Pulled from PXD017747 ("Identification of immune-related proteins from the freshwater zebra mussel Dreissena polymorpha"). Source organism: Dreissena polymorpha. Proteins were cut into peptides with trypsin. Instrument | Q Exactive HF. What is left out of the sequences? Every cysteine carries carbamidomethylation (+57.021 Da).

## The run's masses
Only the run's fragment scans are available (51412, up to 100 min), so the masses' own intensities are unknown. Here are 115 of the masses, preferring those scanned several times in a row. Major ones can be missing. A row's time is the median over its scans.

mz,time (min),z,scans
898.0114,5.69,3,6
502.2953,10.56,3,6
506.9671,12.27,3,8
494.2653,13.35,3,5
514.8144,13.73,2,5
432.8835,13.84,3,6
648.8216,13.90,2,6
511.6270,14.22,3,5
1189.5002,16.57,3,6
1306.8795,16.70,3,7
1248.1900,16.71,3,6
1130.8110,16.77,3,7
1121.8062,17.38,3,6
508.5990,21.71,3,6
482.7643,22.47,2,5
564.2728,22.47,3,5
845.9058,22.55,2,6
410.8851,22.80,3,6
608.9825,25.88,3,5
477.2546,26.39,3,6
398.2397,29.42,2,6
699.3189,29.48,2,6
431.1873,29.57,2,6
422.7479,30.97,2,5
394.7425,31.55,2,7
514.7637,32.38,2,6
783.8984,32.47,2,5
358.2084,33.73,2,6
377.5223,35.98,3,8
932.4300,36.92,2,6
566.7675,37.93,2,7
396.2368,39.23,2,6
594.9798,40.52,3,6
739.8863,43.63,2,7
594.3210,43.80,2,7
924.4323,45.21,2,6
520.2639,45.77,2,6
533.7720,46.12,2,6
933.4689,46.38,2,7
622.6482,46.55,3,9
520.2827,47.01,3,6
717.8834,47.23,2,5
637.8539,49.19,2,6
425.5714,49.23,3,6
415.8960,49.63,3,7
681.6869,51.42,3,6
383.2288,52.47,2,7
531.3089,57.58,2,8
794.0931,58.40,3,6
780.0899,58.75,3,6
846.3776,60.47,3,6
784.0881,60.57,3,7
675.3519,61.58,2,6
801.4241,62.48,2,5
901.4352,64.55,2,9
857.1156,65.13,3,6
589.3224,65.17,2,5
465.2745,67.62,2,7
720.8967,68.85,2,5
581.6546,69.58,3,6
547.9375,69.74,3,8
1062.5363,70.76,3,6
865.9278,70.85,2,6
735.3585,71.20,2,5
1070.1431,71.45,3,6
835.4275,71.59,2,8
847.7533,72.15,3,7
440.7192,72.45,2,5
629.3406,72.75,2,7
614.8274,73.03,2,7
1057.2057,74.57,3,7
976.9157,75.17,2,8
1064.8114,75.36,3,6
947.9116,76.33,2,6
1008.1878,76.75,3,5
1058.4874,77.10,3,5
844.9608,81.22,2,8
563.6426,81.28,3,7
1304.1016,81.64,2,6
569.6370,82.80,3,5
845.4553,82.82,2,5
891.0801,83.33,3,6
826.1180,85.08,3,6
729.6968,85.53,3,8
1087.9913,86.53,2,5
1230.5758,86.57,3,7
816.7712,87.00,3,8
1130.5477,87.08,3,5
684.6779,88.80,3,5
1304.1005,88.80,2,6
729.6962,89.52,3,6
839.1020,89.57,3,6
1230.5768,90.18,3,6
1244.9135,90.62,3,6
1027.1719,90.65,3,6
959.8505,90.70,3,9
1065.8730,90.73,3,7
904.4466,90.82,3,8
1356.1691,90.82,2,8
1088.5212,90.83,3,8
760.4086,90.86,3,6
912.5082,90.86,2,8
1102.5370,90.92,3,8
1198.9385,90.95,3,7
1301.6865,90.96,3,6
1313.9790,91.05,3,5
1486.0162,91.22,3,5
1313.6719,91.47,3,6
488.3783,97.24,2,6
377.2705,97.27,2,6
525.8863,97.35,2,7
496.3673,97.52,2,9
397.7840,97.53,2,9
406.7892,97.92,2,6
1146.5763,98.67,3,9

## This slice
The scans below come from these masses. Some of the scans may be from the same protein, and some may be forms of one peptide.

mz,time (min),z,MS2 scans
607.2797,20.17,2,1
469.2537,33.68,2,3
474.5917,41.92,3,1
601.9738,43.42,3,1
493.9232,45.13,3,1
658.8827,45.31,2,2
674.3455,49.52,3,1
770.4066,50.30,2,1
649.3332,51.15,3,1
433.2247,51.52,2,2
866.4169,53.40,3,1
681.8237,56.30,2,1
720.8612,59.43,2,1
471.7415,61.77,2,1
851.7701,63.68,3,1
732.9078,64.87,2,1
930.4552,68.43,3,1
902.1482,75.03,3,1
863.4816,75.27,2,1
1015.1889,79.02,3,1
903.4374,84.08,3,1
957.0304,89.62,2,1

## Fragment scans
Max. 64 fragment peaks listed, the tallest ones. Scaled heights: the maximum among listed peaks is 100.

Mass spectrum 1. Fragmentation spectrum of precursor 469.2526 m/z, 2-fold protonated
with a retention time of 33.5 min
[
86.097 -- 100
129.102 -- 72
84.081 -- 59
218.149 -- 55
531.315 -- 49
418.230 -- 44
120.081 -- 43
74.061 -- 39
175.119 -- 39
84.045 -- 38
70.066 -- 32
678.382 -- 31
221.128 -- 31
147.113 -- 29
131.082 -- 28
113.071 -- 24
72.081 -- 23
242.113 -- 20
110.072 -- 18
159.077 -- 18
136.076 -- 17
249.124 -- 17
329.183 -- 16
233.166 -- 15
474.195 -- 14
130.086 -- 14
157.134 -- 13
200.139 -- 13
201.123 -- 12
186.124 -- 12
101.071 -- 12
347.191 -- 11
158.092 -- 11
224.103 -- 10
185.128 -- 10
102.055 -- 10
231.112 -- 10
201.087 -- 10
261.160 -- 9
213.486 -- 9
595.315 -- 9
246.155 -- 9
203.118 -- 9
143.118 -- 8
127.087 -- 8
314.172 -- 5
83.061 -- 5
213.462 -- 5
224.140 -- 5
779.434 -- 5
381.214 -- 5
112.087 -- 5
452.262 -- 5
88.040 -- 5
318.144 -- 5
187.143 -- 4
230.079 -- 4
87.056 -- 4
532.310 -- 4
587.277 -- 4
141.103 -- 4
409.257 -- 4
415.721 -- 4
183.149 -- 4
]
Labelled peaks: {"y1+ +K": 147.11, "y2+ +A": 218.15, "y3+ +E": 347.19, "y4+ +A": 418.23, "y5+ +I": 531.32, "y6+ +F": 678.38, "y7+ +T": 779.43, "b2+ +AS": 159.08, "y1-H2O+": 129.10, "y1-NH3+": 130.09, "y2-H2O+": 200.14, "y2-NH3+": 201.12, "y3-H2O+": 329.18, "y7-H2O++": 381.21, "b3-H2O+": 242.11, "a2+": 131.08, "IA-CO internal": 157.13, "IA internal": 185.13, "AE internal": 201.09, "TF-CO internal": 221.13, "TF-H2O internal": 231.11, "FI-CO internal": 233.17, "TF internal": 249.12, "FI internal": 261.16, "IAE internal": 314.17, "imm. T": 74.06, "imm. E-H2O": 84.05, "imm. K-NH3": 84.08, "imm. L/I": 86.10, "imm. E": 102.06, "imm. F": 120.08}
Likeliest peptide: ASTFIAEAK
Est. probability: 0.99
From: Malate dehydrogenase (DPMN_015917, A0A9D4S426)

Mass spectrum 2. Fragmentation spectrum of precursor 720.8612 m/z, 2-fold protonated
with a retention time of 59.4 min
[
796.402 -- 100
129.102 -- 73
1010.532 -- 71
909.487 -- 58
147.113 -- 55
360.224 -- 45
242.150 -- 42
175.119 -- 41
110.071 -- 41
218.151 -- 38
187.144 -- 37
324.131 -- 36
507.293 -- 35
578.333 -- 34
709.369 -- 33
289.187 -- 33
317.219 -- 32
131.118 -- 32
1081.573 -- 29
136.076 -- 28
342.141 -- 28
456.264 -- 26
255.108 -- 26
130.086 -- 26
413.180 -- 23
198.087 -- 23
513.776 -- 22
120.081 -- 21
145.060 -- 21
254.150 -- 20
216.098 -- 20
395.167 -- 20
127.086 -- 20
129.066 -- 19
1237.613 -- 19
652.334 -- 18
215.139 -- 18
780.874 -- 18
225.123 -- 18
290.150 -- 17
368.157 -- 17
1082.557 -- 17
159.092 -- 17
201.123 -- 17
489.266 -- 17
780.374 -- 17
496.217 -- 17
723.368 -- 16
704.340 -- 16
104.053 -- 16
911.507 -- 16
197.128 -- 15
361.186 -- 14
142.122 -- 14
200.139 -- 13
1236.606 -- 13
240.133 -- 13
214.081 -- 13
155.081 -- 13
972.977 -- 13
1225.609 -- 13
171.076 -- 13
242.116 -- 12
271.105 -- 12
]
Labelled peaks: {"y1+ +K": 147.11, "y2+ +A": 218.15, "y3+ +A": 289.19, "y4+ +A": 360.22, "y5+ +F": 507.29, "y6+ +A": 578.33, "y7+ +M": 709.37, "y8+ +S": 796.40, "y9+ +L": 909.49, "y10+ +T": 1010.53, "y11+ +A": 1081.57, "b2+ +AG": 129.07, "b3+ +S": 216.10, "y1-H2O+": 129.10, "y1-NH3+": 130.09, "y2-H2O+": 200.14, "y2-NH3+": 201.12, "b3-H2O+": 198.09, "b4-H2O+": 255.11, "b5-H2O+": 342.14, "b6-H2O+": 413.18, "GS internal": 145.06, "TL-CO internal": 187.14, "TL-H2O internal": 197.13, "TL internal": 215.14, "AFA internal": 290.15, "AFAA internal": 361.19, "imm. M": 104.05, "imm. F": 120.08}
Likeliest peptide: AGSGSATLSMAFAAAK
Est. probability: 0.99
From: Malate dehydrogenase (DPMN_015917, A0A9D4S426)
Probably co-isolated: IQVGTVHADPGMVQAYGDGLK/3 at m/z 719.36, with b2+ 242.15, y3+ 317.22, y5+ 489.27, y6+ 652.33, y7+ 723.37

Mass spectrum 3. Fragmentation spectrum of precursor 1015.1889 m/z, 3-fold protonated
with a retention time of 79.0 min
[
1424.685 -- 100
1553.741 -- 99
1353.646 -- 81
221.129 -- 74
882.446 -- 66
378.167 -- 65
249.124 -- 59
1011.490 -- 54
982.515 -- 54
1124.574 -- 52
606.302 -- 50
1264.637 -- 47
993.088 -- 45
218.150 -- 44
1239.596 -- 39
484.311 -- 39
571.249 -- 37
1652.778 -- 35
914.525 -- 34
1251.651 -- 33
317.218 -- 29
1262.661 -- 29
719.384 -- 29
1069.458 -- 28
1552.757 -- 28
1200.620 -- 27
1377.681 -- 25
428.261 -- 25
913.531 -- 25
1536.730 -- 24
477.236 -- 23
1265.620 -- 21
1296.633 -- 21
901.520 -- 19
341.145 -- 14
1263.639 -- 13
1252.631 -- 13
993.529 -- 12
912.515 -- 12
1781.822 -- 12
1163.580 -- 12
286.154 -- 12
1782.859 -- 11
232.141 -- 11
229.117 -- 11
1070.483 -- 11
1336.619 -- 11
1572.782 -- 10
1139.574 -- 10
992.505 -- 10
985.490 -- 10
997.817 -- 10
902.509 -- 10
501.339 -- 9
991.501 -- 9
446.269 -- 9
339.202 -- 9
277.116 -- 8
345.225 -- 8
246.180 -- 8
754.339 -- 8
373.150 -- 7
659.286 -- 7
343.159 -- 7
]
Labelled peaks: {"y2+ +AK": 218.15, "y3+ +V": 317.22, "y5+ +AL": 501.34, "y9+": 901.52, "y11+ +M(+15.99)D": 1163.58, "y12+ +T": 1264.64, "y13+ +I": 1377.68, "b4+": 484.31, "b10+": 982.52, "b13+ +PTA": 1251.65, "b14++ +W": 719.38, "b15+ +D": 1552.76, "y12-CH4SO+": 1200.62, "IPGA internal": 339.20, "PGAD internal": 341.15, "AWD internal": 373.15, "PTAWD internal": 571.25}
Likeliest peptide: KLEIPGADSAPTAWDIITM(+15.99)DGQSQALVAK picked at isotope +1
Est. probability: 0.90
From: Vacuolar protein sorting-associated protein 16 homolog (DPMN_074824, A0A9D3YFQ0)

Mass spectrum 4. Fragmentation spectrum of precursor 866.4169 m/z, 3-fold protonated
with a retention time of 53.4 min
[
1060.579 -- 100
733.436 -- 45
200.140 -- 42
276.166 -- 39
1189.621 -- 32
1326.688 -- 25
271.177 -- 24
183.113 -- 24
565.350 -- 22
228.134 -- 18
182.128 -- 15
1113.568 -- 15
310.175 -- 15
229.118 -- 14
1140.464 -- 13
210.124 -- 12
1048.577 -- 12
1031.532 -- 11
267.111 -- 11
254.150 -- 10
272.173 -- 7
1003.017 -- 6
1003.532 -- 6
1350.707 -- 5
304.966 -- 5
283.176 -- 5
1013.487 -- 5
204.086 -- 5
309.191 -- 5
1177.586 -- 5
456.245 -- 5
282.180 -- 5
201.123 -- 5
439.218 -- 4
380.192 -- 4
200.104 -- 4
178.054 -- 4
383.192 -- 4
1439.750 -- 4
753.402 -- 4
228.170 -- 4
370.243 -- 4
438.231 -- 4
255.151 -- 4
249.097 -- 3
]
Labelled peaks: {"y2+ +PR": 272.17, "y5+ +PPV": 565.35, "y5++": 283.18, "y7+ +PA": 733.44, "y10+ +PTE": 1060.58, "y11+ +E": 1189.62, "y12+ +H": 1326.69, "y13+ +I": 1439.75, "b2+ +QV": 228.13, "b4+ +VE": 456.25, "b2-H2O+": 210.12, "b3-H2O+": 309.19, "b3-NH3+": 310.18, "b4-H2O+": 438.23, "b4-NH3+": 439.22, "b10-H2O+": 1140.46, "a2+": 200.14, "VE-CO internal": 201.12, "VE internal": 229.12, "HE-H2O internal": 249.10, "HE internal": 267.11, "IHE internal": 380.19}
Likeliest peptide: QVVEVDEDEDIHEPTEPAPPVPR
Est. probability: 0.90
From: DBB domain-containing protein (DPMN_035149, A0A9D4RKN4)

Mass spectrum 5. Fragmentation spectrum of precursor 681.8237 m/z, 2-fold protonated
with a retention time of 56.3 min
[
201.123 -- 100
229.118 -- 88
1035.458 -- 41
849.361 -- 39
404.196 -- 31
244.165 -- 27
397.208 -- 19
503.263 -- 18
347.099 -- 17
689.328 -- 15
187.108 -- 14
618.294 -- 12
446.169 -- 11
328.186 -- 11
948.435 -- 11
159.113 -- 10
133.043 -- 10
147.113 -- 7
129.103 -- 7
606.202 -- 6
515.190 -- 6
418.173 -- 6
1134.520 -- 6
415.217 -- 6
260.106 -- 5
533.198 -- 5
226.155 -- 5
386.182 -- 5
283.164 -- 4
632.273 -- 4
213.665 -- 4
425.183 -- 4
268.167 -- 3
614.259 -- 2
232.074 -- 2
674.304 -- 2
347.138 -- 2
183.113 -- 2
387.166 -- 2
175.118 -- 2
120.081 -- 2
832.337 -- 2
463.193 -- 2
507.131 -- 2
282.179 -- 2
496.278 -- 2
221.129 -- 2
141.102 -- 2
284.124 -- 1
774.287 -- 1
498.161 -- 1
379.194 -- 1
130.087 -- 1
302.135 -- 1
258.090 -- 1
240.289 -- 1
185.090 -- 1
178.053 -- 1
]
Labelled peaks: {"y1+ +K": 147.11, "y2+ +P": 244.17, "y3+ +C": 404.20, "y4+ +V": 503.26, "y5+ +D": 618.29, "y6+ +A": 689.33, "y7+ +C": 849.36, "y7++": 425.18, "y8+ +V": 948.44, "y9+ +S": 1035.46, "y10+ +V": 1134.52, "b2+ +DL": 229.12, "b3+ +V": 328.19, "b4+ +S": 415.22, "y1-H2O+": 129.10, "y1-NH3+": 130.09, "y2-H2O+": 226.16, "y3-H2O+": 386.18, "y3-NH3+": 387.17, "y7-NH3+": 832.34, "b4-H2O+": 397.21, "b5-H2O+": 496.28, "a2+": 201.12, "VS-CO internal": 159.11, "VS internal": 187.11, "CA internal": 232.07, "CP internal": 258.09, "VC internal": 260.11, "CAD internal": 347.10, "SVC internal": 347.14, "SVCA internal": 418.17, "VCAD internal": 446.17, "imm. C(cam)": 133.04}
Likeliest peptide: DLVSVCADVCPK
Est. probability: 0.99
From: Malate dehydrogenase (DPMN_015917, A0A9D4S426)

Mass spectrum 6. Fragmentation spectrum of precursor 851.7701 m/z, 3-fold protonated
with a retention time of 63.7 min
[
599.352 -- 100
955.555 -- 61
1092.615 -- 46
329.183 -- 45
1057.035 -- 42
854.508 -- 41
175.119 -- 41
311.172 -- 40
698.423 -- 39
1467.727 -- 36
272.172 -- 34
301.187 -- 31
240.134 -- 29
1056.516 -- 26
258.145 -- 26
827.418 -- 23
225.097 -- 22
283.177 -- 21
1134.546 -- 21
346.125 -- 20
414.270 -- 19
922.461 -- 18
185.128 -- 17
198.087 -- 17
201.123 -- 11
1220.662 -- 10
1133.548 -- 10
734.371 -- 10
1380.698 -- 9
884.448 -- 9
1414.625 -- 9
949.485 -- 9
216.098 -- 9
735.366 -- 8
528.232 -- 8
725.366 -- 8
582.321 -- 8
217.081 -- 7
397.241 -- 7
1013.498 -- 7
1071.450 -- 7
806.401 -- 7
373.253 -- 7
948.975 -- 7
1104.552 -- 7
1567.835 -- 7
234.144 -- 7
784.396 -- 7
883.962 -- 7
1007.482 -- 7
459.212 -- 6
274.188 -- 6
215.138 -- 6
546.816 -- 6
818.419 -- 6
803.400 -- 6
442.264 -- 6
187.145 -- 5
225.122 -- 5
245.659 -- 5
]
Labelled peaks: {"y1+ +R": 175.12, "y2+ +V": 274.19, "y3+ +V": 373.25, "y5+ +PE": 599.35, "y6+ +V": 698.42, "y8+ +GV": 854.51, "y9+ +T": 955.56, "y10+ +H": 1092.62, "y10++": 546.82, "y11+ +Q": 1220.66, "y12+ +C": 1380.70, "y13+ +S": 1467.73, "y13++": 734.37, "y15++ +SV": 827.42, "y16++ +L": 883.96, "y19++ +SEE": 1056.52, "b3+ +IGS": 258.15, "b4+ +A": 329.18, "b5+ +I": 442.26, "y5-NH3+": 582.32, "y13-H2O++": 725.37, "y15-H2O++": 818.42, "y20-NH3++": 1104.55, "b3-H2O+": 240.13, "b4-H2O+": 311.17, "a4+": 301.19, "a5+": 414.27, "AI internal": 185.13, "GSA-H2O internal": 198.09, "IS internal": 201.12, "GSA internal": 216.10, "SE internal": 217.08, "SEE internal": 346.13}
Likeliest peptide: IGSAISEELSVSCQHTGVVPEVVR
Est. probability: 0.99
From: Nucleolar protein 56 (DPMN_168281, A0A9D4IVS5)

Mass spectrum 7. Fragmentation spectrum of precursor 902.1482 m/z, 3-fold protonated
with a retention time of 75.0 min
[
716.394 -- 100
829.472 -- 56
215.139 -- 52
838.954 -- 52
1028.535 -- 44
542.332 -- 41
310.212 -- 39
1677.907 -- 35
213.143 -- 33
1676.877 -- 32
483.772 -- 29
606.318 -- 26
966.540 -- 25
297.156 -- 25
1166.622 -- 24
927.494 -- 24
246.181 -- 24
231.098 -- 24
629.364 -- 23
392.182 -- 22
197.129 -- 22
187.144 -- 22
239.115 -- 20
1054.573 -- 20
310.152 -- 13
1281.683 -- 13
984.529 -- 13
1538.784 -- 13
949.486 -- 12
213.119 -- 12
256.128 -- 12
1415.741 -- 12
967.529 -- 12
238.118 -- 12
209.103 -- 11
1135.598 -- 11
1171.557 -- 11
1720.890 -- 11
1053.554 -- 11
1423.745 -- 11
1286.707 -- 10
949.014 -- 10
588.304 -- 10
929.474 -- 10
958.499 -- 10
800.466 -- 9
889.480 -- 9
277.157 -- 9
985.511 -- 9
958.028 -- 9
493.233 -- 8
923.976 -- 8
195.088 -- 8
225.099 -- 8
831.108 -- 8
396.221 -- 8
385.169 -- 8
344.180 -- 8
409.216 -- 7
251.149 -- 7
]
Labelled peaks: {"y2+ +VK": 246.18, "y5+ +PAQ": 542.33, "y6+ +S": 629.36, "y7+ +S": 716.39, "y8+ +I": 829.47, "y9+ +H": 966.54, "y9++": 483.77, "y10+ +S": 1053.55, "y17+": 1676.88, "y17++": 838.95, "y18++ +T": 889.48, "b2+ +LT": 215.14, "b5+ +LYD": 606.32, "b8+ +IAH": 927.49, "b9+ +T": 1028.54, "b12+ +PGV": 1281.68, "b14+ +AA": 1423.75, "b15+ +D": 1538.78, "y19-H2O++": 949.01, "y19-NH3++": 949.49, "y20-H2O++": 984.53, "b2-H2O+": 197.13, "b3-H2O+": 310.21, "b5-H2O+": 588.30, "b17-H2O+": 1720.89, "b18-H2O++": 929.47, "a2+": 187.14, "AH internal": 209.10, "SH internal": 225.10, "TPG-H2O internal": 238.12, "HT internal": 239.12, "HI internal": 251.15, "TPG internal": 256.13, "LY internal": 277.16, "PAQ internal": 297.16, "AHT internal": 310.15, "LYD internal": 392.18, "TLYD internal": 493.23}
Likeliest peptide: LTLYDIAHTPGVAADLSHISSPAQVK
Est. probability: 0.99
From: Malate dehydrogenase (DPMN_015917, A0A9D4S426)

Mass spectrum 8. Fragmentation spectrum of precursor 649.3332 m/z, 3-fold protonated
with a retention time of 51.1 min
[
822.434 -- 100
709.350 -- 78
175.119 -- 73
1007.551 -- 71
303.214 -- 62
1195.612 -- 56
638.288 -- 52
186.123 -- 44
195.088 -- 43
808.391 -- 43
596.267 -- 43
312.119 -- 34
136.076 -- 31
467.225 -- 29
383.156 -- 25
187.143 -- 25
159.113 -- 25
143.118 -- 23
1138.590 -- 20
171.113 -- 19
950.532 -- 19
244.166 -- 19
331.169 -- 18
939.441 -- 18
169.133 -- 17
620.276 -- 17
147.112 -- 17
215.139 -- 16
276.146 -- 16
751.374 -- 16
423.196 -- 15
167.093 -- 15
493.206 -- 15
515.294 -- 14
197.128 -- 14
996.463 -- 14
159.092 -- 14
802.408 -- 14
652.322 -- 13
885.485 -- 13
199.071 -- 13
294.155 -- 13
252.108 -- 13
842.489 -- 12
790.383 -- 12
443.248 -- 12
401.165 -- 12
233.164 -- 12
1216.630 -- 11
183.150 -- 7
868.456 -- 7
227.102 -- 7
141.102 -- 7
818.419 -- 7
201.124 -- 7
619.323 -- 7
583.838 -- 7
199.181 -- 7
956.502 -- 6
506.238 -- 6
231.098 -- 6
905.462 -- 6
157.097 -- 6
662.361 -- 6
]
Labelled peaks: {"y1+ +R": 175.12, "y3+ +YE": 467.23, "y4+ +E": 596.27, "y5+ +I": 709.35, "y6+ +L": 822.43, "y7+ +K": 950.53, "y8+ +G": 1007.55, "y9+ +M": 1138.59, "y10+ +G": 1195.61, "b2+ +HG": 195.09, "b3+ +V": 294.16, "b4+ +E": 423.20, "b6+ +TN": 638.29, "b7+ +L": 751.37, "b8+ +G": 808.39, "b9+ +M": 939.44, "b10+ +G": 996.46, "b12++ +KL": 619.32, "b3-H2O+": 276.15, "b5-H2O+": 506.24, "b6-H2O+": 620.28, "b8-H2O+": 790.38, "a2+": 167.09, "LG-CO internal": 143.12, "GV internal": 157.10, "LG internal": 171.11, "GK internal": 186.12, "ET internal": 231.10, "imm. Y": 136.08}
Likeliest peptide: HGVETNLGMGKLIEYER
Est. probability: 0.99
From: Malate dehydrogenase (DPMN_015917, A0A9D4S426)

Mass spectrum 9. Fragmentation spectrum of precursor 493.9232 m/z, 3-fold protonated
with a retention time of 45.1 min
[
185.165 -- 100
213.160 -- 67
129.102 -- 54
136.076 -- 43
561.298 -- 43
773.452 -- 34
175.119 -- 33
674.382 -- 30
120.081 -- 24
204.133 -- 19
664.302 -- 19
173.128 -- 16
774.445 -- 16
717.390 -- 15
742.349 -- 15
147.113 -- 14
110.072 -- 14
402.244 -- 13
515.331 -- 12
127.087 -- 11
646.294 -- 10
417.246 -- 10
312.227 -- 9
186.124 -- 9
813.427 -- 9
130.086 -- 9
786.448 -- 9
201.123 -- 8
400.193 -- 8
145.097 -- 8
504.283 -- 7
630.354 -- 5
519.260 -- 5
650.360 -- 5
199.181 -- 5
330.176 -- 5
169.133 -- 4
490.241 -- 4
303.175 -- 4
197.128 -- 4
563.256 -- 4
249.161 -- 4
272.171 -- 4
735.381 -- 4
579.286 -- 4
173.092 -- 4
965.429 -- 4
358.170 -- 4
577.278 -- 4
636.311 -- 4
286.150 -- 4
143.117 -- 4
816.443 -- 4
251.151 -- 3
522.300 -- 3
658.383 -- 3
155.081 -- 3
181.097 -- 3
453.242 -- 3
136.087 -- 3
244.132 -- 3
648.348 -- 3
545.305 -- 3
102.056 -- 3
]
Labelled peaks: {"y1+ +R": 175.12, "y2+ +Q": 303.18, "y3+ +V": 402.24, "y4+ +I": 515.33, "y5+ +D": 630.35, "y6+ +S": 717.39, "y7+ +V": 816.44, "b4+": 490.24, "b5+ +S": 577.28, "b6+ +S": 664.30, "b9+ +VSD": 965.43, "y2-NH3+": 286.15, "b6-H2O+": 646.29, "a6+": 636.31, "imm. F": 120.08}
Likeliest peptide: ARFDSSVSDIVQR
Est. probability: 0.99
From: Heat shock 70 kDa protein 14 (DPMN_004465, A0A9D4MRC6)
Probably co-isolated: LVVLGSGGVGK/2 at m/z 493.31, with y1+ 147.11, y2+ 204.13, b2+ 213.16, b3+ 312.23, y5+ 417.25, y7+ 561.30, y8+ 674.38, y9+ 773.45

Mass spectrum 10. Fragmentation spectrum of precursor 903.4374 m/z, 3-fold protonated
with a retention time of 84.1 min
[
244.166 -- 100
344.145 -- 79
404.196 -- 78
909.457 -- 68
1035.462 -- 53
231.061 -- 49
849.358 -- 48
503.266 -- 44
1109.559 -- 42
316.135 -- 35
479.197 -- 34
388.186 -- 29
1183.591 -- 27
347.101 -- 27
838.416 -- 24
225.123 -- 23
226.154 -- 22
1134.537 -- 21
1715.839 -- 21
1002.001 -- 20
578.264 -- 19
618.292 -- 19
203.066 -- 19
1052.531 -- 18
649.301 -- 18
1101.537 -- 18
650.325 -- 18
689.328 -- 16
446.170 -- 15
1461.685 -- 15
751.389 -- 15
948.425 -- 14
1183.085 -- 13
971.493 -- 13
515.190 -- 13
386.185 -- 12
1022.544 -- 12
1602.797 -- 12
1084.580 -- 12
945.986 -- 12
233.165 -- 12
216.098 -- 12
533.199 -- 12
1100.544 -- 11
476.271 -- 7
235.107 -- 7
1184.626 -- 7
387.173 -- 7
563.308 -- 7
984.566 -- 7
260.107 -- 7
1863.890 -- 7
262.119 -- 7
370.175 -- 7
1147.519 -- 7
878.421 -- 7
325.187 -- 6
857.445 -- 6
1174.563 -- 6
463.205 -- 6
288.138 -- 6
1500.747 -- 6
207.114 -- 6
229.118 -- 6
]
Relative to scan 5, this peptide measures about 1345.66 Da heavier. Recurring here: scan 5's y3+, y4+, y5+, y6+, y7+, y8+, y9+ and y10+.
Labelled peaks: {"y2+ +PK": 244.17, "y3+ +C": 404.20, "y4+ +V": 503.27, "y5+ +D": 618.29, "y6+ +A": 689.33, "y7+ +C": 849.36, "y8+ +V": 948.43, "y9+ +S": 1035.46, "y10+ +V": 1134.54, "y16++": 909.46, "y18++ +NA": 1002.00, "y19++ +T": 1052.53, "y20++ +N": 1109.56, "y21++ +F": 1183.09, "b2+ +DD": 231.06, "b3+ +L": 344.15, "b13+": 1461.69, "y2-H2O+": 226.15, "y3-H2O+": 386.19, "y3-NH3+": 387.17, "y15-NH3++": 857.45, "y20-H2O++": 1100.54, "y21-NH3++": 1174.56, "a2+": 203.07, "NT internal": 216.10, "DL internal": 229.12, "VC internal": 260.11, "FN internal": 262.12, "CAD internal": 347.10, "VCAD internal": 446.17, "y21++ M+1": 1183.59}
Likeliest peptide: DDLFNTNASIVRDLVSVCADVCPK
Est. probability: 0.99
From: Malate dehydrogenase (DPMN_015917, A0A9D4S426)

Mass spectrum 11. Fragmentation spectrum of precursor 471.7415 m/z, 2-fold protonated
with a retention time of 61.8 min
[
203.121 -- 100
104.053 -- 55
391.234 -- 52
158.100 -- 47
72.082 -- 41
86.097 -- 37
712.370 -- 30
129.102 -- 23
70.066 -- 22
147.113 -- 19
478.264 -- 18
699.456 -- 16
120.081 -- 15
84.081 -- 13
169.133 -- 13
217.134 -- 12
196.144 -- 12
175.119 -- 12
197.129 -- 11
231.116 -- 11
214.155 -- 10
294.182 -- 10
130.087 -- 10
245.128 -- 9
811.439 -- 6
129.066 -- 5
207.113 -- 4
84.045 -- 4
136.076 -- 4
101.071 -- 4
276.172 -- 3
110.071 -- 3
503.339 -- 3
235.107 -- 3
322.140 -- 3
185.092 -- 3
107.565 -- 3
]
Labelled peaks: {"y1+ +K": 147.11, "y2+ +F": 294.18, "y3+ +P": 391.23, "y4+ +S": 478.26, "y6+ +SF": 712.37, "y7+ +V": 811.44, "b2+ +MV": 231.12, "y1-H2O+": 129.10, "y1-NH3+": 130.09, "y2-H2O+": 276.17, "a2+": 203.12, "SP internal": 185.09, "SF-CO internal": 207.11, "PF-CO internal": 217.13, "SF internal": 235.11, "PF internal": 245.13, "SFS internal": 322.14, "imm. P": 70.07, "imm. V": 72.08, "imm. K-NH3": 84.08, "imm. M": 104.05, "imm. F": 120.08}
Likeliest peptide: MVSFSPFK
Est. probability: 0.99
From: Nucleolar protein 56 (DPMN_168281, A0A9D4IVS5)

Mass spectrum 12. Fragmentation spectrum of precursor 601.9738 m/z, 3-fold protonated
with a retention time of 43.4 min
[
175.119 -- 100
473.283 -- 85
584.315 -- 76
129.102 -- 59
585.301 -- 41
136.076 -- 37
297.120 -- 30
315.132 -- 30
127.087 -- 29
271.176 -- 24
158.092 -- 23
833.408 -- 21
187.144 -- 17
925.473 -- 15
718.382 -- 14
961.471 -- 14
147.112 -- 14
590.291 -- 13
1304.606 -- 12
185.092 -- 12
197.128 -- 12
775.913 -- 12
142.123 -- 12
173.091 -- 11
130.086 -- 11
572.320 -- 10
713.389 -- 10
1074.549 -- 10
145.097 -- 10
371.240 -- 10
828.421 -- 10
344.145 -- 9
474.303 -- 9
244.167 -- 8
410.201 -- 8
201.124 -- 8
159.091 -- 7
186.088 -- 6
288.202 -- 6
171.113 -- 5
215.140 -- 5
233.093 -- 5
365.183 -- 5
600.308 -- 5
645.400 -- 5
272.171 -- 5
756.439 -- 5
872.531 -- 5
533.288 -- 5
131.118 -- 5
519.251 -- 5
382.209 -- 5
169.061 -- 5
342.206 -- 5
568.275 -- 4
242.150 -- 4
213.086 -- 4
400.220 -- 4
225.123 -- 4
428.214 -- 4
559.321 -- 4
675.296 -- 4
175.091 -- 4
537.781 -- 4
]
Labelled peaks: {"y1+ +R": 175.12, "y4+ +NTE": 519.25, "y5+ +A": 590.29, "y6+ +K": 718.38, "y7+ +D": 833.41, "y8+ +Q": 961.47, "y9+ +L": 1074.55, "y9++": 537.78, "y11+ +DD": 1304.61, "b2+ +LT": 215.14, "y1-NH3+": 158.09, "b2-H2O+": 197.13, "a2+": 187.14, "IDD internal": 344.15}
Likeliest peptide: LTTAIDDLQDKANTER
Est. probability: 0.99
From: Uncharacterized protein (DPMN_078545, A0A9D3YQP5)

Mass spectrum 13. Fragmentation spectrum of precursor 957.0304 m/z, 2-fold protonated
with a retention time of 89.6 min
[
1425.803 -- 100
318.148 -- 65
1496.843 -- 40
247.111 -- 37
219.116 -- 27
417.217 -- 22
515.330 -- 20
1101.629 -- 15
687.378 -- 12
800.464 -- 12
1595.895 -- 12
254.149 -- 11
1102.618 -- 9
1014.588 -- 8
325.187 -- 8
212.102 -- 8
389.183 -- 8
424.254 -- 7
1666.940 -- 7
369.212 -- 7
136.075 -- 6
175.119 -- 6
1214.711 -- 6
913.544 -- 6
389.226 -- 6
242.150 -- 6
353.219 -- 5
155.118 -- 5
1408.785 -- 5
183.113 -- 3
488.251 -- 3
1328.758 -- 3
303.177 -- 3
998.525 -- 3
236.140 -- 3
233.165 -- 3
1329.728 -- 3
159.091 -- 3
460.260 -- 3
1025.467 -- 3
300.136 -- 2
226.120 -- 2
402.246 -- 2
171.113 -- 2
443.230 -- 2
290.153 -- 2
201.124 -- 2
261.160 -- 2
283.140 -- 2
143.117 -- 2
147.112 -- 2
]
Labelled peaks: {"y1+ +R": 175.12, "y3+ +GA": 303.18, "y4+ +V": 402.25, "y5+ +L": 515.33, "y7+ +GD": 687.38, "y8+ +I": 800.46, "y9+ +L": 913.54, "y10+ +T": 1014.59, "y11+ +S": 1101.63, "y12+ +L": 1214.71, "y13+ +N": 1328.76, "y14+ +P": 1425.80, "y15+ +A": 1496.84, "y17+ +AV": 1666.94, "b2+ +M(+15.99)V": 247.11, "b3+ +A": 318.15, "b4+ +V": 417.22, "b5+ +A": 488.25, "y14-NH3+": 1408.79, "b2-CH4SO+": 183.11, "b3-CH4SO+": 254.15, "b3-H2O+": 300.14, "b4-CH4SO+": 353.22, "b5-CH4SO+": 424.25, "a2+": 219.12, "a3+": 290.15, "a5+": 460.26, "VA-CO internal": 143.12, "VA internal": 171.11, "LS internal": 201.12, "PN internal": 212.10, "AVA internal": 242.15, "APN internal": 283.14, "PNL internal": 325.19}
Likeliest peptide: M(+15.99)VAVAPNLSTLIGDLVGAR
Est. probability: 0.99
From: Nucleolar protein 56 (DPMN_168281, A0A9D4IVS5)

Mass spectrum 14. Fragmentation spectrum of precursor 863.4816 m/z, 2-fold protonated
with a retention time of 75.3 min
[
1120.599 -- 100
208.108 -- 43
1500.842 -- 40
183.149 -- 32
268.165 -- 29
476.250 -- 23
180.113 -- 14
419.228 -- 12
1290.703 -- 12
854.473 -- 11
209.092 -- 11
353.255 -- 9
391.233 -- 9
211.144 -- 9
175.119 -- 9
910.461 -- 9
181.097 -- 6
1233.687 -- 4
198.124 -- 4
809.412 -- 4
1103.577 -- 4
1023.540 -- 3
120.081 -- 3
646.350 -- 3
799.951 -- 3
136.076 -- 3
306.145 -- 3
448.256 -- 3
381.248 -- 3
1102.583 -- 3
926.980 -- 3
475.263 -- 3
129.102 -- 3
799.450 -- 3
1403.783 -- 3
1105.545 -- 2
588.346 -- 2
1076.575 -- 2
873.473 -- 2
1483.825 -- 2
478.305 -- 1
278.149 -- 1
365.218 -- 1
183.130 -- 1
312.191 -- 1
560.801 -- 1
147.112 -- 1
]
Labelled peaks: {"y1+ +R": 175.12, "y5+": 646.35, "y6+ +Y": 809.41, "y7+ +T": 910.46, "y8+ +L": 1023.54, "y9+ +P": 1120.60, "y9++": 560.80, "y10+ +I": 1233.69, "y11+ +G": 1290.70, "y12+ +I": 1403.78, "y13+ +P": 1500.84, "y14++ +P": 799.45, "y9-H2O+": 1102.58, "y9-NH3+": 1103.58, "y13-NH3+": 1483.83, "b2-H2O+": 208.11, "b2-NH3+": 209.09, "b3-NH3+": 306.15, "b4-NH3+": 419.23, "b5-H2O+": 475.26, "b5-NH3+": 476.25, "b6-H2O+": 588.35, "a2+": 198.12, "precursor-H2O++": 854.47, "PI-CO internal": 183.15, "PI internal": 211.14, "PIG internal": 268.17, "PLT internal": 312.19, "PPIG internal": 365.22, "PIGI internal": 381.25, "PPIGI internal": 478.31, "imm. Y": 136.08, "y14++ M+1": 799.95}
Likeliest peptide: QPPIGIPLTYTQLER
Est. probability: 0.99
From: Vacuolar protein sorting-associated protein 16 homolog (DPMN_074824, A0A9D3YFQ0)

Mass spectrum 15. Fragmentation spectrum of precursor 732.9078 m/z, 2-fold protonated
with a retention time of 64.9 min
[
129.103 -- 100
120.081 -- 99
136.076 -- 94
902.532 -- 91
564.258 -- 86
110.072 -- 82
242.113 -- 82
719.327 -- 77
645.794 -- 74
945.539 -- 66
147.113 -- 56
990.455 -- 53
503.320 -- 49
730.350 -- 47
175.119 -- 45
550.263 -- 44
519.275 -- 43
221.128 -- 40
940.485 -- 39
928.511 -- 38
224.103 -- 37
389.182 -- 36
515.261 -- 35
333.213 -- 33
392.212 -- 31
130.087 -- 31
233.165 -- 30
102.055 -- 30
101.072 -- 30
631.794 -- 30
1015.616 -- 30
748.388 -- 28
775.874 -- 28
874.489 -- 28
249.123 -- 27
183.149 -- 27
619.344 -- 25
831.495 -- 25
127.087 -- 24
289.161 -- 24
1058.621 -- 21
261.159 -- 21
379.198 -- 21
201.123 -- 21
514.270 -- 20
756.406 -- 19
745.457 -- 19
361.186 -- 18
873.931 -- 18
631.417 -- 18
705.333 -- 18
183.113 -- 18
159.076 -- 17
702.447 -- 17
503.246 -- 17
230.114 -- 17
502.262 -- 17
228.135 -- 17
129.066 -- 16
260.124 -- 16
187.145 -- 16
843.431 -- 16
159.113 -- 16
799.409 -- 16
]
Labelled peaks: -
Likeliest peptide: not identified

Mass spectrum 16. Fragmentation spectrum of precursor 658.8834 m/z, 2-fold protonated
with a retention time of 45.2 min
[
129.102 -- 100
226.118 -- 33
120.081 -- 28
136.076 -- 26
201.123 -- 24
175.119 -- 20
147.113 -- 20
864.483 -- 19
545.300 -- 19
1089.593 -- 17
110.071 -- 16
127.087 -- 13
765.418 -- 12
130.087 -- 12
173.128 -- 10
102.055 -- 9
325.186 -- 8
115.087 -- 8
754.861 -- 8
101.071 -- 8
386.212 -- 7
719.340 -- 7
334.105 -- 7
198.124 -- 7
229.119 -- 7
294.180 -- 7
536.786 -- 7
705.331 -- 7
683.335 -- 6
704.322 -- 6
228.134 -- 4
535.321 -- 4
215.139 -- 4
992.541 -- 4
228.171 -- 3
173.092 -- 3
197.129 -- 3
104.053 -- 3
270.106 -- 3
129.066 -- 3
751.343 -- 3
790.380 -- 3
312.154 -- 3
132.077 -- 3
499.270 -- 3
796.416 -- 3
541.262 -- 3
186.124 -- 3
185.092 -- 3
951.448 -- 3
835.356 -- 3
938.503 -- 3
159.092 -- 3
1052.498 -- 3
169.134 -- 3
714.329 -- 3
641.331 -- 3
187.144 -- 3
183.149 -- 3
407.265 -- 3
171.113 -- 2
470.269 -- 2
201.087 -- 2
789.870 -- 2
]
Labelled peaks: {"y1+ +K": 147.11, "y2+ +F": 294.18, "y3+ +I": 407.27, "y4+ +Q": 535.32, "y6+ +TE": 765.42, "y7+ +V": 864.48, "y8+ +Q": 992.54, "y9+ +P": 1089.59, "y9++": 545.30, "b2+ +KV": 228.17, "y1-H2O+": 129.10, "y1-NH3+": 130.09, "y9-NH3++": 536.79, "VPQ internal": 325.19, "PQVTEQ internal": 683.34, "imm. Q": 101.07, "imm. E": 102.06, "imm. F": 120.08}
Likeliest peptide: KVPQVTEQIFK
Est. probability: 0.99
From: Vacuolar protein sorting-associated protein 16 homolog (DPMN_074824, A0A9D3YFQ0)

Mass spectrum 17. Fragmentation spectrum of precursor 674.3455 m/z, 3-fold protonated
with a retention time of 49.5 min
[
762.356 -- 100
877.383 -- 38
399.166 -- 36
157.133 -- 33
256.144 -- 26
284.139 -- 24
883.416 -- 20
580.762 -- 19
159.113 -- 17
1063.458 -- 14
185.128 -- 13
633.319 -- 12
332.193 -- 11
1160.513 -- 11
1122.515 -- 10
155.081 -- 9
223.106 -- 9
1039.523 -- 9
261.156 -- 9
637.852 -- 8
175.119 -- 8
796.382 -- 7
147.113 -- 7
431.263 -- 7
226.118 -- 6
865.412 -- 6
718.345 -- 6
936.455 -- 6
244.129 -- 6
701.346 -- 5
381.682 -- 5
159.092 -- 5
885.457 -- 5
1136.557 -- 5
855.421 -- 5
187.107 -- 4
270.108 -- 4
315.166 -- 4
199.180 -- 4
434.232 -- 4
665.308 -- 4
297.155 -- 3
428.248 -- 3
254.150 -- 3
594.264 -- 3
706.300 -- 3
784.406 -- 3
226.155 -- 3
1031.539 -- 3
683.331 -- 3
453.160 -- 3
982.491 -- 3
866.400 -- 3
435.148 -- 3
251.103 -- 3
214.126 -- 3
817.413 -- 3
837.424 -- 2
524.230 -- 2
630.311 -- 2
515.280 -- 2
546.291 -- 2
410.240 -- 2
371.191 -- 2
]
Labelled peaks: {"y1+ +K": 147.11, "y2+ +N": 261.16, "y3+ +A": 332.19, "y4+ +V": 431.26, "y5+ +D": 546.29, "y6+ +S": 633.32, "y7+ +Y": 796.38, "y8+ +S": 883.42, "y9+ +V": 982.49, "y11+ +PG": 1136.56, "b2+ +AI": 185.13, "b4+ +AD": 371.19, "b9+": 885.46, "y2-NH3+": 244.13, "y3-NH3+": 315.17, "y8-H2O+": 865.41, "y8-NH3+": 866.40, "y16-NH3++": 817.41, "b9-H2O++": 434.23, "a2+": 157.13, "PGV internal": 254.15, "IADK internal": 428.25, "SYSD internal": 453.16}
Likeliest peptide: AIADKLGDTPGVSYSDVANK
Est. probability: 0.99
From: Vacuolar protein sorting-associated protein 16 homolog (DPMN_074824, A0A9D3YFQ0)

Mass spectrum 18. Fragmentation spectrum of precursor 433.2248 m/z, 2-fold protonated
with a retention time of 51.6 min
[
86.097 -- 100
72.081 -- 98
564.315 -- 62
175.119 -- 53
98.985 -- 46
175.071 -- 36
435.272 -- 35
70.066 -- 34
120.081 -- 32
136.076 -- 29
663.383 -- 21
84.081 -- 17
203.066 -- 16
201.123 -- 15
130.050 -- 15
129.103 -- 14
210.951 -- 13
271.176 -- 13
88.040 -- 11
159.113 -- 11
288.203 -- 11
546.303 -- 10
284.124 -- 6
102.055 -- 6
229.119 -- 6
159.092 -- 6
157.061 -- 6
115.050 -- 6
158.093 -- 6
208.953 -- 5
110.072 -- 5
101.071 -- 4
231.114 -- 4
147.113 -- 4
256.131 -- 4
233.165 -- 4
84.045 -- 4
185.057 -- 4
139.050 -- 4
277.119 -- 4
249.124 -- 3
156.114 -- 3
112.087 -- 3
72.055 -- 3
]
Labelled peaks: {"y1+ +R": 175.12, "y2+ +L": 288.20, "y3+ +F": 435.27, "y4+ +E": 564.32, "y5+ +V": 663.38, "b2+ +DS": 203.07, "y1-NH3+": 158.09, "y2-NH3+": 271.18, "y4-H2O+": 546.30, "b2-H2O+": 185.06, "b3-H2O+": 284.12, "a1+": 88.04, "a2+": 175.07, "VE-CO internal": 201.12, "VE internal": 229.12, "EF-CO internal": 249.12, "EF internal": 277.12, "imm. V": 72.08, "imm. E-H2O": 84.05, "imm. L/I": 86.10, "imm. E": 102.06, "imm. R-NH3": 112.09, "imm. F": 120.08}
Likeliest peptide: DSVEFLR
Est. probability: 0.90
From: Vacuolar protein sorting-associated protein 16 homolog (DPMN_074824, A0A9D3YFQ0)

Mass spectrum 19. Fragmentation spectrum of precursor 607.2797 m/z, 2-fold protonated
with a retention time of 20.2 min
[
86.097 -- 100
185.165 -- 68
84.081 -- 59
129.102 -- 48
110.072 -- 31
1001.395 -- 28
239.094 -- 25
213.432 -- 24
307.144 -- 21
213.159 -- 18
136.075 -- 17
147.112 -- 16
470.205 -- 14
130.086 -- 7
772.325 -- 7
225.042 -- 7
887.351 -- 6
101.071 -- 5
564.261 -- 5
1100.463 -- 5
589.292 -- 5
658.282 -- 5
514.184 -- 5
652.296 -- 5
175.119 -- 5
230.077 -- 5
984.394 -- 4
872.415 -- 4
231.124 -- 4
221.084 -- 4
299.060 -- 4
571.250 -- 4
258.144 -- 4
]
Labelled peaks: {"y1+ +K": 147.11, "y2+ +C": 307.14, "y3+ +Y": 470.21, "y4+ +T": 571.25, "y5+ +S": 658.28, "y6+ +N": 772.33, "y7+ +D": 887.35, "y8+ +N": 1001.40, "y9+ +V": 1100.46, "b2+ +IV": 213.16, "y1-H2O+": 129.10, "y1-NH3+": 130.09, "a2+": 185.17, "ND internal": 230.08, "imm. K-NH3": 84.08, "imm. L/I": 86.10, "imm. Y": 136.08}
Likeliest peptide: IVNDNSTYCK
Est. probability: 0.99
From: Nucleolar protein 56 (DPMN_168281, A0A9D4IVS5)

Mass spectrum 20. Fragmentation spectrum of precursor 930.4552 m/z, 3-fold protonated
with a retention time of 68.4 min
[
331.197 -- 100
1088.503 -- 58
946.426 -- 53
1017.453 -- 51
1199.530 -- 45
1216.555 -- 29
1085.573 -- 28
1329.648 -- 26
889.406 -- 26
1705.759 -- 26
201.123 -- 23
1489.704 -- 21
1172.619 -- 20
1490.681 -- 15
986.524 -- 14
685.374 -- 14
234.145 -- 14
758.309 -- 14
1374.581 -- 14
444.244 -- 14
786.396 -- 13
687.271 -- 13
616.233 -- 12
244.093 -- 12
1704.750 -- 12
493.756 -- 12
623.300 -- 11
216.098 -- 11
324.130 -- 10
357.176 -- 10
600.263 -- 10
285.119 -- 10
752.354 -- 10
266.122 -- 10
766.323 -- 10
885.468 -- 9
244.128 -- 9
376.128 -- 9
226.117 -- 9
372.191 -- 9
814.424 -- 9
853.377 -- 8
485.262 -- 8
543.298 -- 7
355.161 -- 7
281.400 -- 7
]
Labelled peaks: {"y2+ +SK": 234.15, "y3+ +P": 331.20, "y5+ +YE": 623.30, "y6+ +E": 752.35, "y7+ +H": 889.41, "y8+ +G": 946.43, "y9+ +A": 1017.45, "y10+ +A": 1088.50, "y11+ +Q": 1216.56, "y12+ +I": 1329.65, "y15+ +SQC": 1704.75, "b2+ +TV": 201.12, "b4+ +KD": 444.24, "b6+ +QL": 685.37, "b7+ +E": 814.42, "b9+ +TA": 986.52, "b9++": 493.76, "b10+ +V": 1085.57, "b10++": 543.30, "b11+ +S": 1172.62, "y11-NH3+": 1199.53, "y11-NH3++": 600.26, "SQ internal": 216.10, "DQ internal": 244.09, "KD internal": 244.13, "AGH internal": 266.12, "GHE internal": 324.13, "DQL internal": 357.18, "SQC internal": 376.13}
Likeliest peptide: TVKDQLETAVSQCIQAAGHEYEPSK
Est. probability: 0.99
From: Vacuolar protein sorting-associated protein 16 homolog (DPMN_074824, A0A9D3YFQ0)

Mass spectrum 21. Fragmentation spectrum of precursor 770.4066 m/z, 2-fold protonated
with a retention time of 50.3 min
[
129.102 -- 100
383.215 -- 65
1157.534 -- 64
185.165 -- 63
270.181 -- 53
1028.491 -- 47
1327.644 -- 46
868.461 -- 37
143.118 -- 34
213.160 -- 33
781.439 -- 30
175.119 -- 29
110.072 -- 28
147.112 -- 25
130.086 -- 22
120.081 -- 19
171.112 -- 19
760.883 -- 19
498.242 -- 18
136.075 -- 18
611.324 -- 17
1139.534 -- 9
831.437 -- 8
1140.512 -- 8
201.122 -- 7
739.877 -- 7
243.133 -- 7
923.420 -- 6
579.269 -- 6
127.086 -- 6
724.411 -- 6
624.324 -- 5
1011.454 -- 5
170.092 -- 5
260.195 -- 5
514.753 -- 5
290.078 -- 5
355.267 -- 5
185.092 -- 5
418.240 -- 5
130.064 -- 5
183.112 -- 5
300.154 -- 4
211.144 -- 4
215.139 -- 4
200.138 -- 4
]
Labelled peaks: {"y1+ +R": 175.12, "y3+ +HA": 383.22, "y4+ +D": 498.24, "y5+ +I": 611.32, "y6+ +I": 724.41, "y7+ +G": 781.44, "y8+ +S": 868.46, "y9+ +C": 1028.49, "y9++": 514.75, "y10+ +E": 1157.53, "y10++": 579.27, "y12+ +GI": 1327.64, "b2+ +VI": 213.16, "b3+ +G": 270.18, "y9-NH3+": 1011.45, "y10-H2O+": 1139.53, "y10-NH3+": 1140.51, "a2+": 185.17, "IG-CO internal": 143.12, "IG internal": 171.11, "IE-CO internal": 215.14, "IE internal": 243.13, "EC internal": 290.08, "GIE internal": 300.15, "imm. H": 110.07}
Likeliest peptide: VIGIECSGIIDHAR
Est. probability: 0.90
From: type I protein arginine methyltransferase (DPMN_001207, A0A9D4MKI6)

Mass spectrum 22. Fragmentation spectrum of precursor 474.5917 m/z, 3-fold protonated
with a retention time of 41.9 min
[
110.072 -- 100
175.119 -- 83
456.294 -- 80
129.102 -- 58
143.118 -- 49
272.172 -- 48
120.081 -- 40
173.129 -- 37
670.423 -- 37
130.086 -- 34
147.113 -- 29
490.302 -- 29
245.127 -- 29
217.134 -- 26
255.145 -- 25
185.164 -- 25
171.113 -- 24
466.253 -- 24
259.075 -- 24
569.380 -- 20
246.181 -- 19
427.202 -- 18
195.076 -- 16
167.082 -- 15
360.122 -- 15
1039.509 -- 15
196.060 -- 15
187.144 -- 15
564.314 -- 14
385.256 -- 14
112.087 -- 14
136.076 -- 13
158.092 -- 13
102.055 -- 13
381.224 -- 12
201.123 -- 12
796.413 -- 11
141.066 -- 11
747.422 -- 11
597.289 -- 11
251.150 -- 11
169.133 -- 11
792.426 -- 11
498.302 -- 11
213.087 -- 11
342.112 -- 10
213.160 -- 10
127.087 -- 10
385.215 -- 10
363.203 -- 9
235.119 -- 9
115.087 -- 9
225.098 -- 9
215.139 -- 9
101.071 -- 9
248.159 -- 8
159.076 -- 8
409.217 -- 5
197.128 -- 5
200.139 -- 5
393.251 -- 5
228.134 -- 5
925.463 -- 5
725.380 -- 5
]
Labelled peaks: {"y1+ +K": 147.11, "y2+ +T": 248.16, "y5+ +DSF": 597.29, "y6+ +K": 725.38, "y7+ +A": 796.41, "y8+ +E": 925.46, "y9+ +N": 1039.51, "b2+ +VA": 171.11, "y1-H2O+": 129.10, "y1-NH3+": 130.09, "a2+": 143.12, "imm. E": 102.06, "imm. F": 120.08}
Likeliest peptide: VAVLNEAKDSFTK
Est. probability: 0.99
From: Vacuolar protein sorting-associated protein 16 homolog (DPMN_074824, A0A9D3YFQ0)
Probably co-isolated: EM(+15.99)TIAIPR/2 at m/z 473.76, with y1+ 175.12, y2+ 272.17, y3+ 385.26, y4+ 456.29, y5+ 569.38, y6+ 670.42

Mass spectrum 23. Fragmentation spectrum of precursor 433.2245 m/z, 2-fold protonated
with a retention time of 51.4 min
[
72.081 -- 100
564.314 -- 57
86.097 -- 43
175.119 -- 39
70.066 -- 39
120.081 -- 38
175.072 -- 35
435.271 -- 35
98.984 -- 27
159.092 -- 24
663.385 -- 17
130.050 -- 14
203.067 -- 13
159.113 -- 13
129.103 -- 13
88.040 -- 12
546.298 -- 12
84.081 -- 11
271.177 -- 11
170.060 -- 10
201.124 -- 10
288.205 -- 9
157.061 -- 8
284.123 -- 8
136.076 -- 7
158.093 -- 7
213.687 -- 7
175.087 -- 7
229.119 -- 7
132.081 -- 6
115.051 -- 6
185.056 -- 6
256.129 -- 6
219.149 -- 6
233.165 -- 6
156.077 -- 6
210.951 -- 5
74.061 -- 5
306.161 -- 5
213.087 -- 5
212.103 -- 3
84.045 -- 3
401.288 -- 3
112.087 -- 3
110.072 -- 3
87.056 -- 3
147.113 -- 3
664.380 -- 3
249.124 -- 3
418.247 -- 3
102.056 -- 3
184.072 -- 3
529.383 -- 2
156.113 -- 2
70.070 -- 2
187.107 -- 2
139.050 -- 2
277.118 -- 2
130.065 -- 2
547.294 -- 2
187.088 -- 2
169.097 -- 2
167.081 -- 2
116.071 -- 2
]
Same precursor as scan 18 and at about the same time. The peaks in common include that scan's b2+, y1+, y2+, y3+, y4+ and y5+.
Labelled peaks: {"y1+ +R": 175.12, "y2+ +L": 288.21, "y3+ +F": 435.27, "y4+ +E": 564.31, "y5+ +V": 663.39, "b2+ +DS": 203.07, "y1-NH3+": 158.09, "y2-NH3+": 271.18, "y3-NH3+": 418.25, "y4-H2O+": 546.30, "y4-NH3+": 547.29, "b2-H2O+": 185.06, "b3-H2O+": 284.12, "a1+": 88.04, "a2+": 175.07, "SV-CO internal": 159.11, "SV-H2O internal": 169.10, "SV internal": 187.11, "VE-CO internal": 201.12, "VE internal": 229.12, "EF-CO internal": 249.12, "EF internal": 277.12, "imm. V": 72.08, "imm. E-H2O": 84.05, "imm. L/I": 86.10, "imm. E": 102.06, "imm. R-NH3": 112.09, "imm. F": 120.08}
Likeliest peptide: DSVEFLR
Est. probability: 0.85
Other candidates: another sequence or form 0.15
From: Vacuolar protein sorting-associated protein 16 homolog (DPMN_074824, A0A9D3YFQ0)

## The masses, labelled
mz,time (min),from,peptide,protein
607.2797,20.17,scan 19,IVNDNSTYCK,Nucleolar protein 56 (A0A9D4IVS5)
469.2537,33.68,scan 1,ASTFIAEAK,Malate dehydrogenase (A0A9D4S426)
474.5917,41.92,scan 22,VAVLNEAKDSFTK,Vacuolar protein sorting-associated protein 16 homolog (A0A9D3YFQ0)
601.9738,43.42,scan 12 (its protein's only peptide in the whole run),LTTAIDDLQDKANTER,Uncharacterized protein (A0A9D3YQP5) (rests on one peptide)
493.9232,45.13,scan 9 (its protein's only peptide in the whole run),ARFDSSVSDIVQR,Heat shock 70 kDa protein 14 (A0A9D4MRC6) (rests on one peptide)
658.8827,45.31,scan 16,KVPQVTEQIFK,Vacuolar protein sorting-associated protein 16 homolog (A0A9D3YFQ0)
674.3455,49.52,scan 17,AIADKLGDTPGVSYSDVANK,Vacuolar protein sorting-associated protein 16 homolog (A0A9D3YFQ0)
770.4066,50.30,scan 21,VIGIECSGIIDHAR,type I protein arginine methyltransferase (A0A9D4MKI6)
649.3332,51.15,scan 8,HGVETNLGMGKLIEYER,Malate dehydrogenase (A0A9D4S426)
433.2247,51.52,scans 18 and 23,DSVEFLR,Vacuolar protein sorting-associated protein 16 homolog (A0A9D3YFQ0)
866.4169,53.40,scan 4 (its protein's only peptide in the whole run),QVVEVDEDEDIHEPTEPAPPVPR,DBB domain-containing protein (A0A9D4RKN4) (rests on one peptide)
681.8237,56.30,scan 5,DLVSVCADVCPK,Malate dehydrogenase (A0A9D4S426)
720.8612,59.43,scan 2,AGSGSATLSMAFAAAK,Malate dehydrogenase (A0A9D4S426)
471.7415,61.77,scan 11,MVSFSPFK,Nucleolar protein 56 (A0A9D4IVS5)
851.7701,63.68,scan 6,IGSAISEELSVSCQHTGVVPEVVR,Nucleolar protein 56 (A0A9D4IVS5)
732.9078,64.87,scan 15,no label,-
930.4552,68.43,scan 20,TVKDQLETAVSQCIQAAGHEYEPSK,Vacuolar protein sorting-associated protein 16 homolog (A0A9D3YFQ0)
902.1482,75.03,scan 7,LTLYDIAHTPGVAADLSHISSPAQVK,Malate dehydrogenase (A0A9D4S426)
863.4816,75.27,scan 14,QPPIGIPLTYTQLER,Vacuolar protein sorting-associated protein 16 homolog (A0A9D3YFQ0)
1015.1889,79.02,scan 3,KLEIPGADSAPTAWDIITM(+15.99)DGQSQALVAK picked at isotope +1,Vacuolar protein sorting-associated protein 16 homolog (A0A9D3YFQ0)
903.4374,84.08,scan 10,DDLFNTNASIVRDLVSVCADVCPK,Malate dehydrogenase (A0A9D4S426)
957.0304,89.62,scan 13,M(+15.99)VAVAPNLSTLIGDLVGAR,Nucleolar protein 56 (A0A9D4IVS5)

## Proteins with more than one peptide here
- Scans 1, 2, 5, 7, 8 and 10: 6 peptides of Malate dehydrogenase (DPMN_015917, A0A9D4S426). These scans cover residues 53-78, 111-134, 177-185, 242-257 and 297-313 of its 337 residues.
- Scans 3, 14, 16, 17, 18, 20, 22 and 23: 7 peptides of Vacuolar protein sorting-associated protein 16 homolog (DPMN_074824, A0A9D3YFQ0). These scans cover residues 160-188, 309-326, 356-380, 418-432, 491-510 and 632-644 of its 652 residues.
- Scans 6, 11, 13 and 19: 4 peptides of Nucleolar protein 56 (DPMN_168281, A0A9D4IVS5). These scans cover residues 49-56, 103-126, 206-215 and 292-310 of its 538 residues.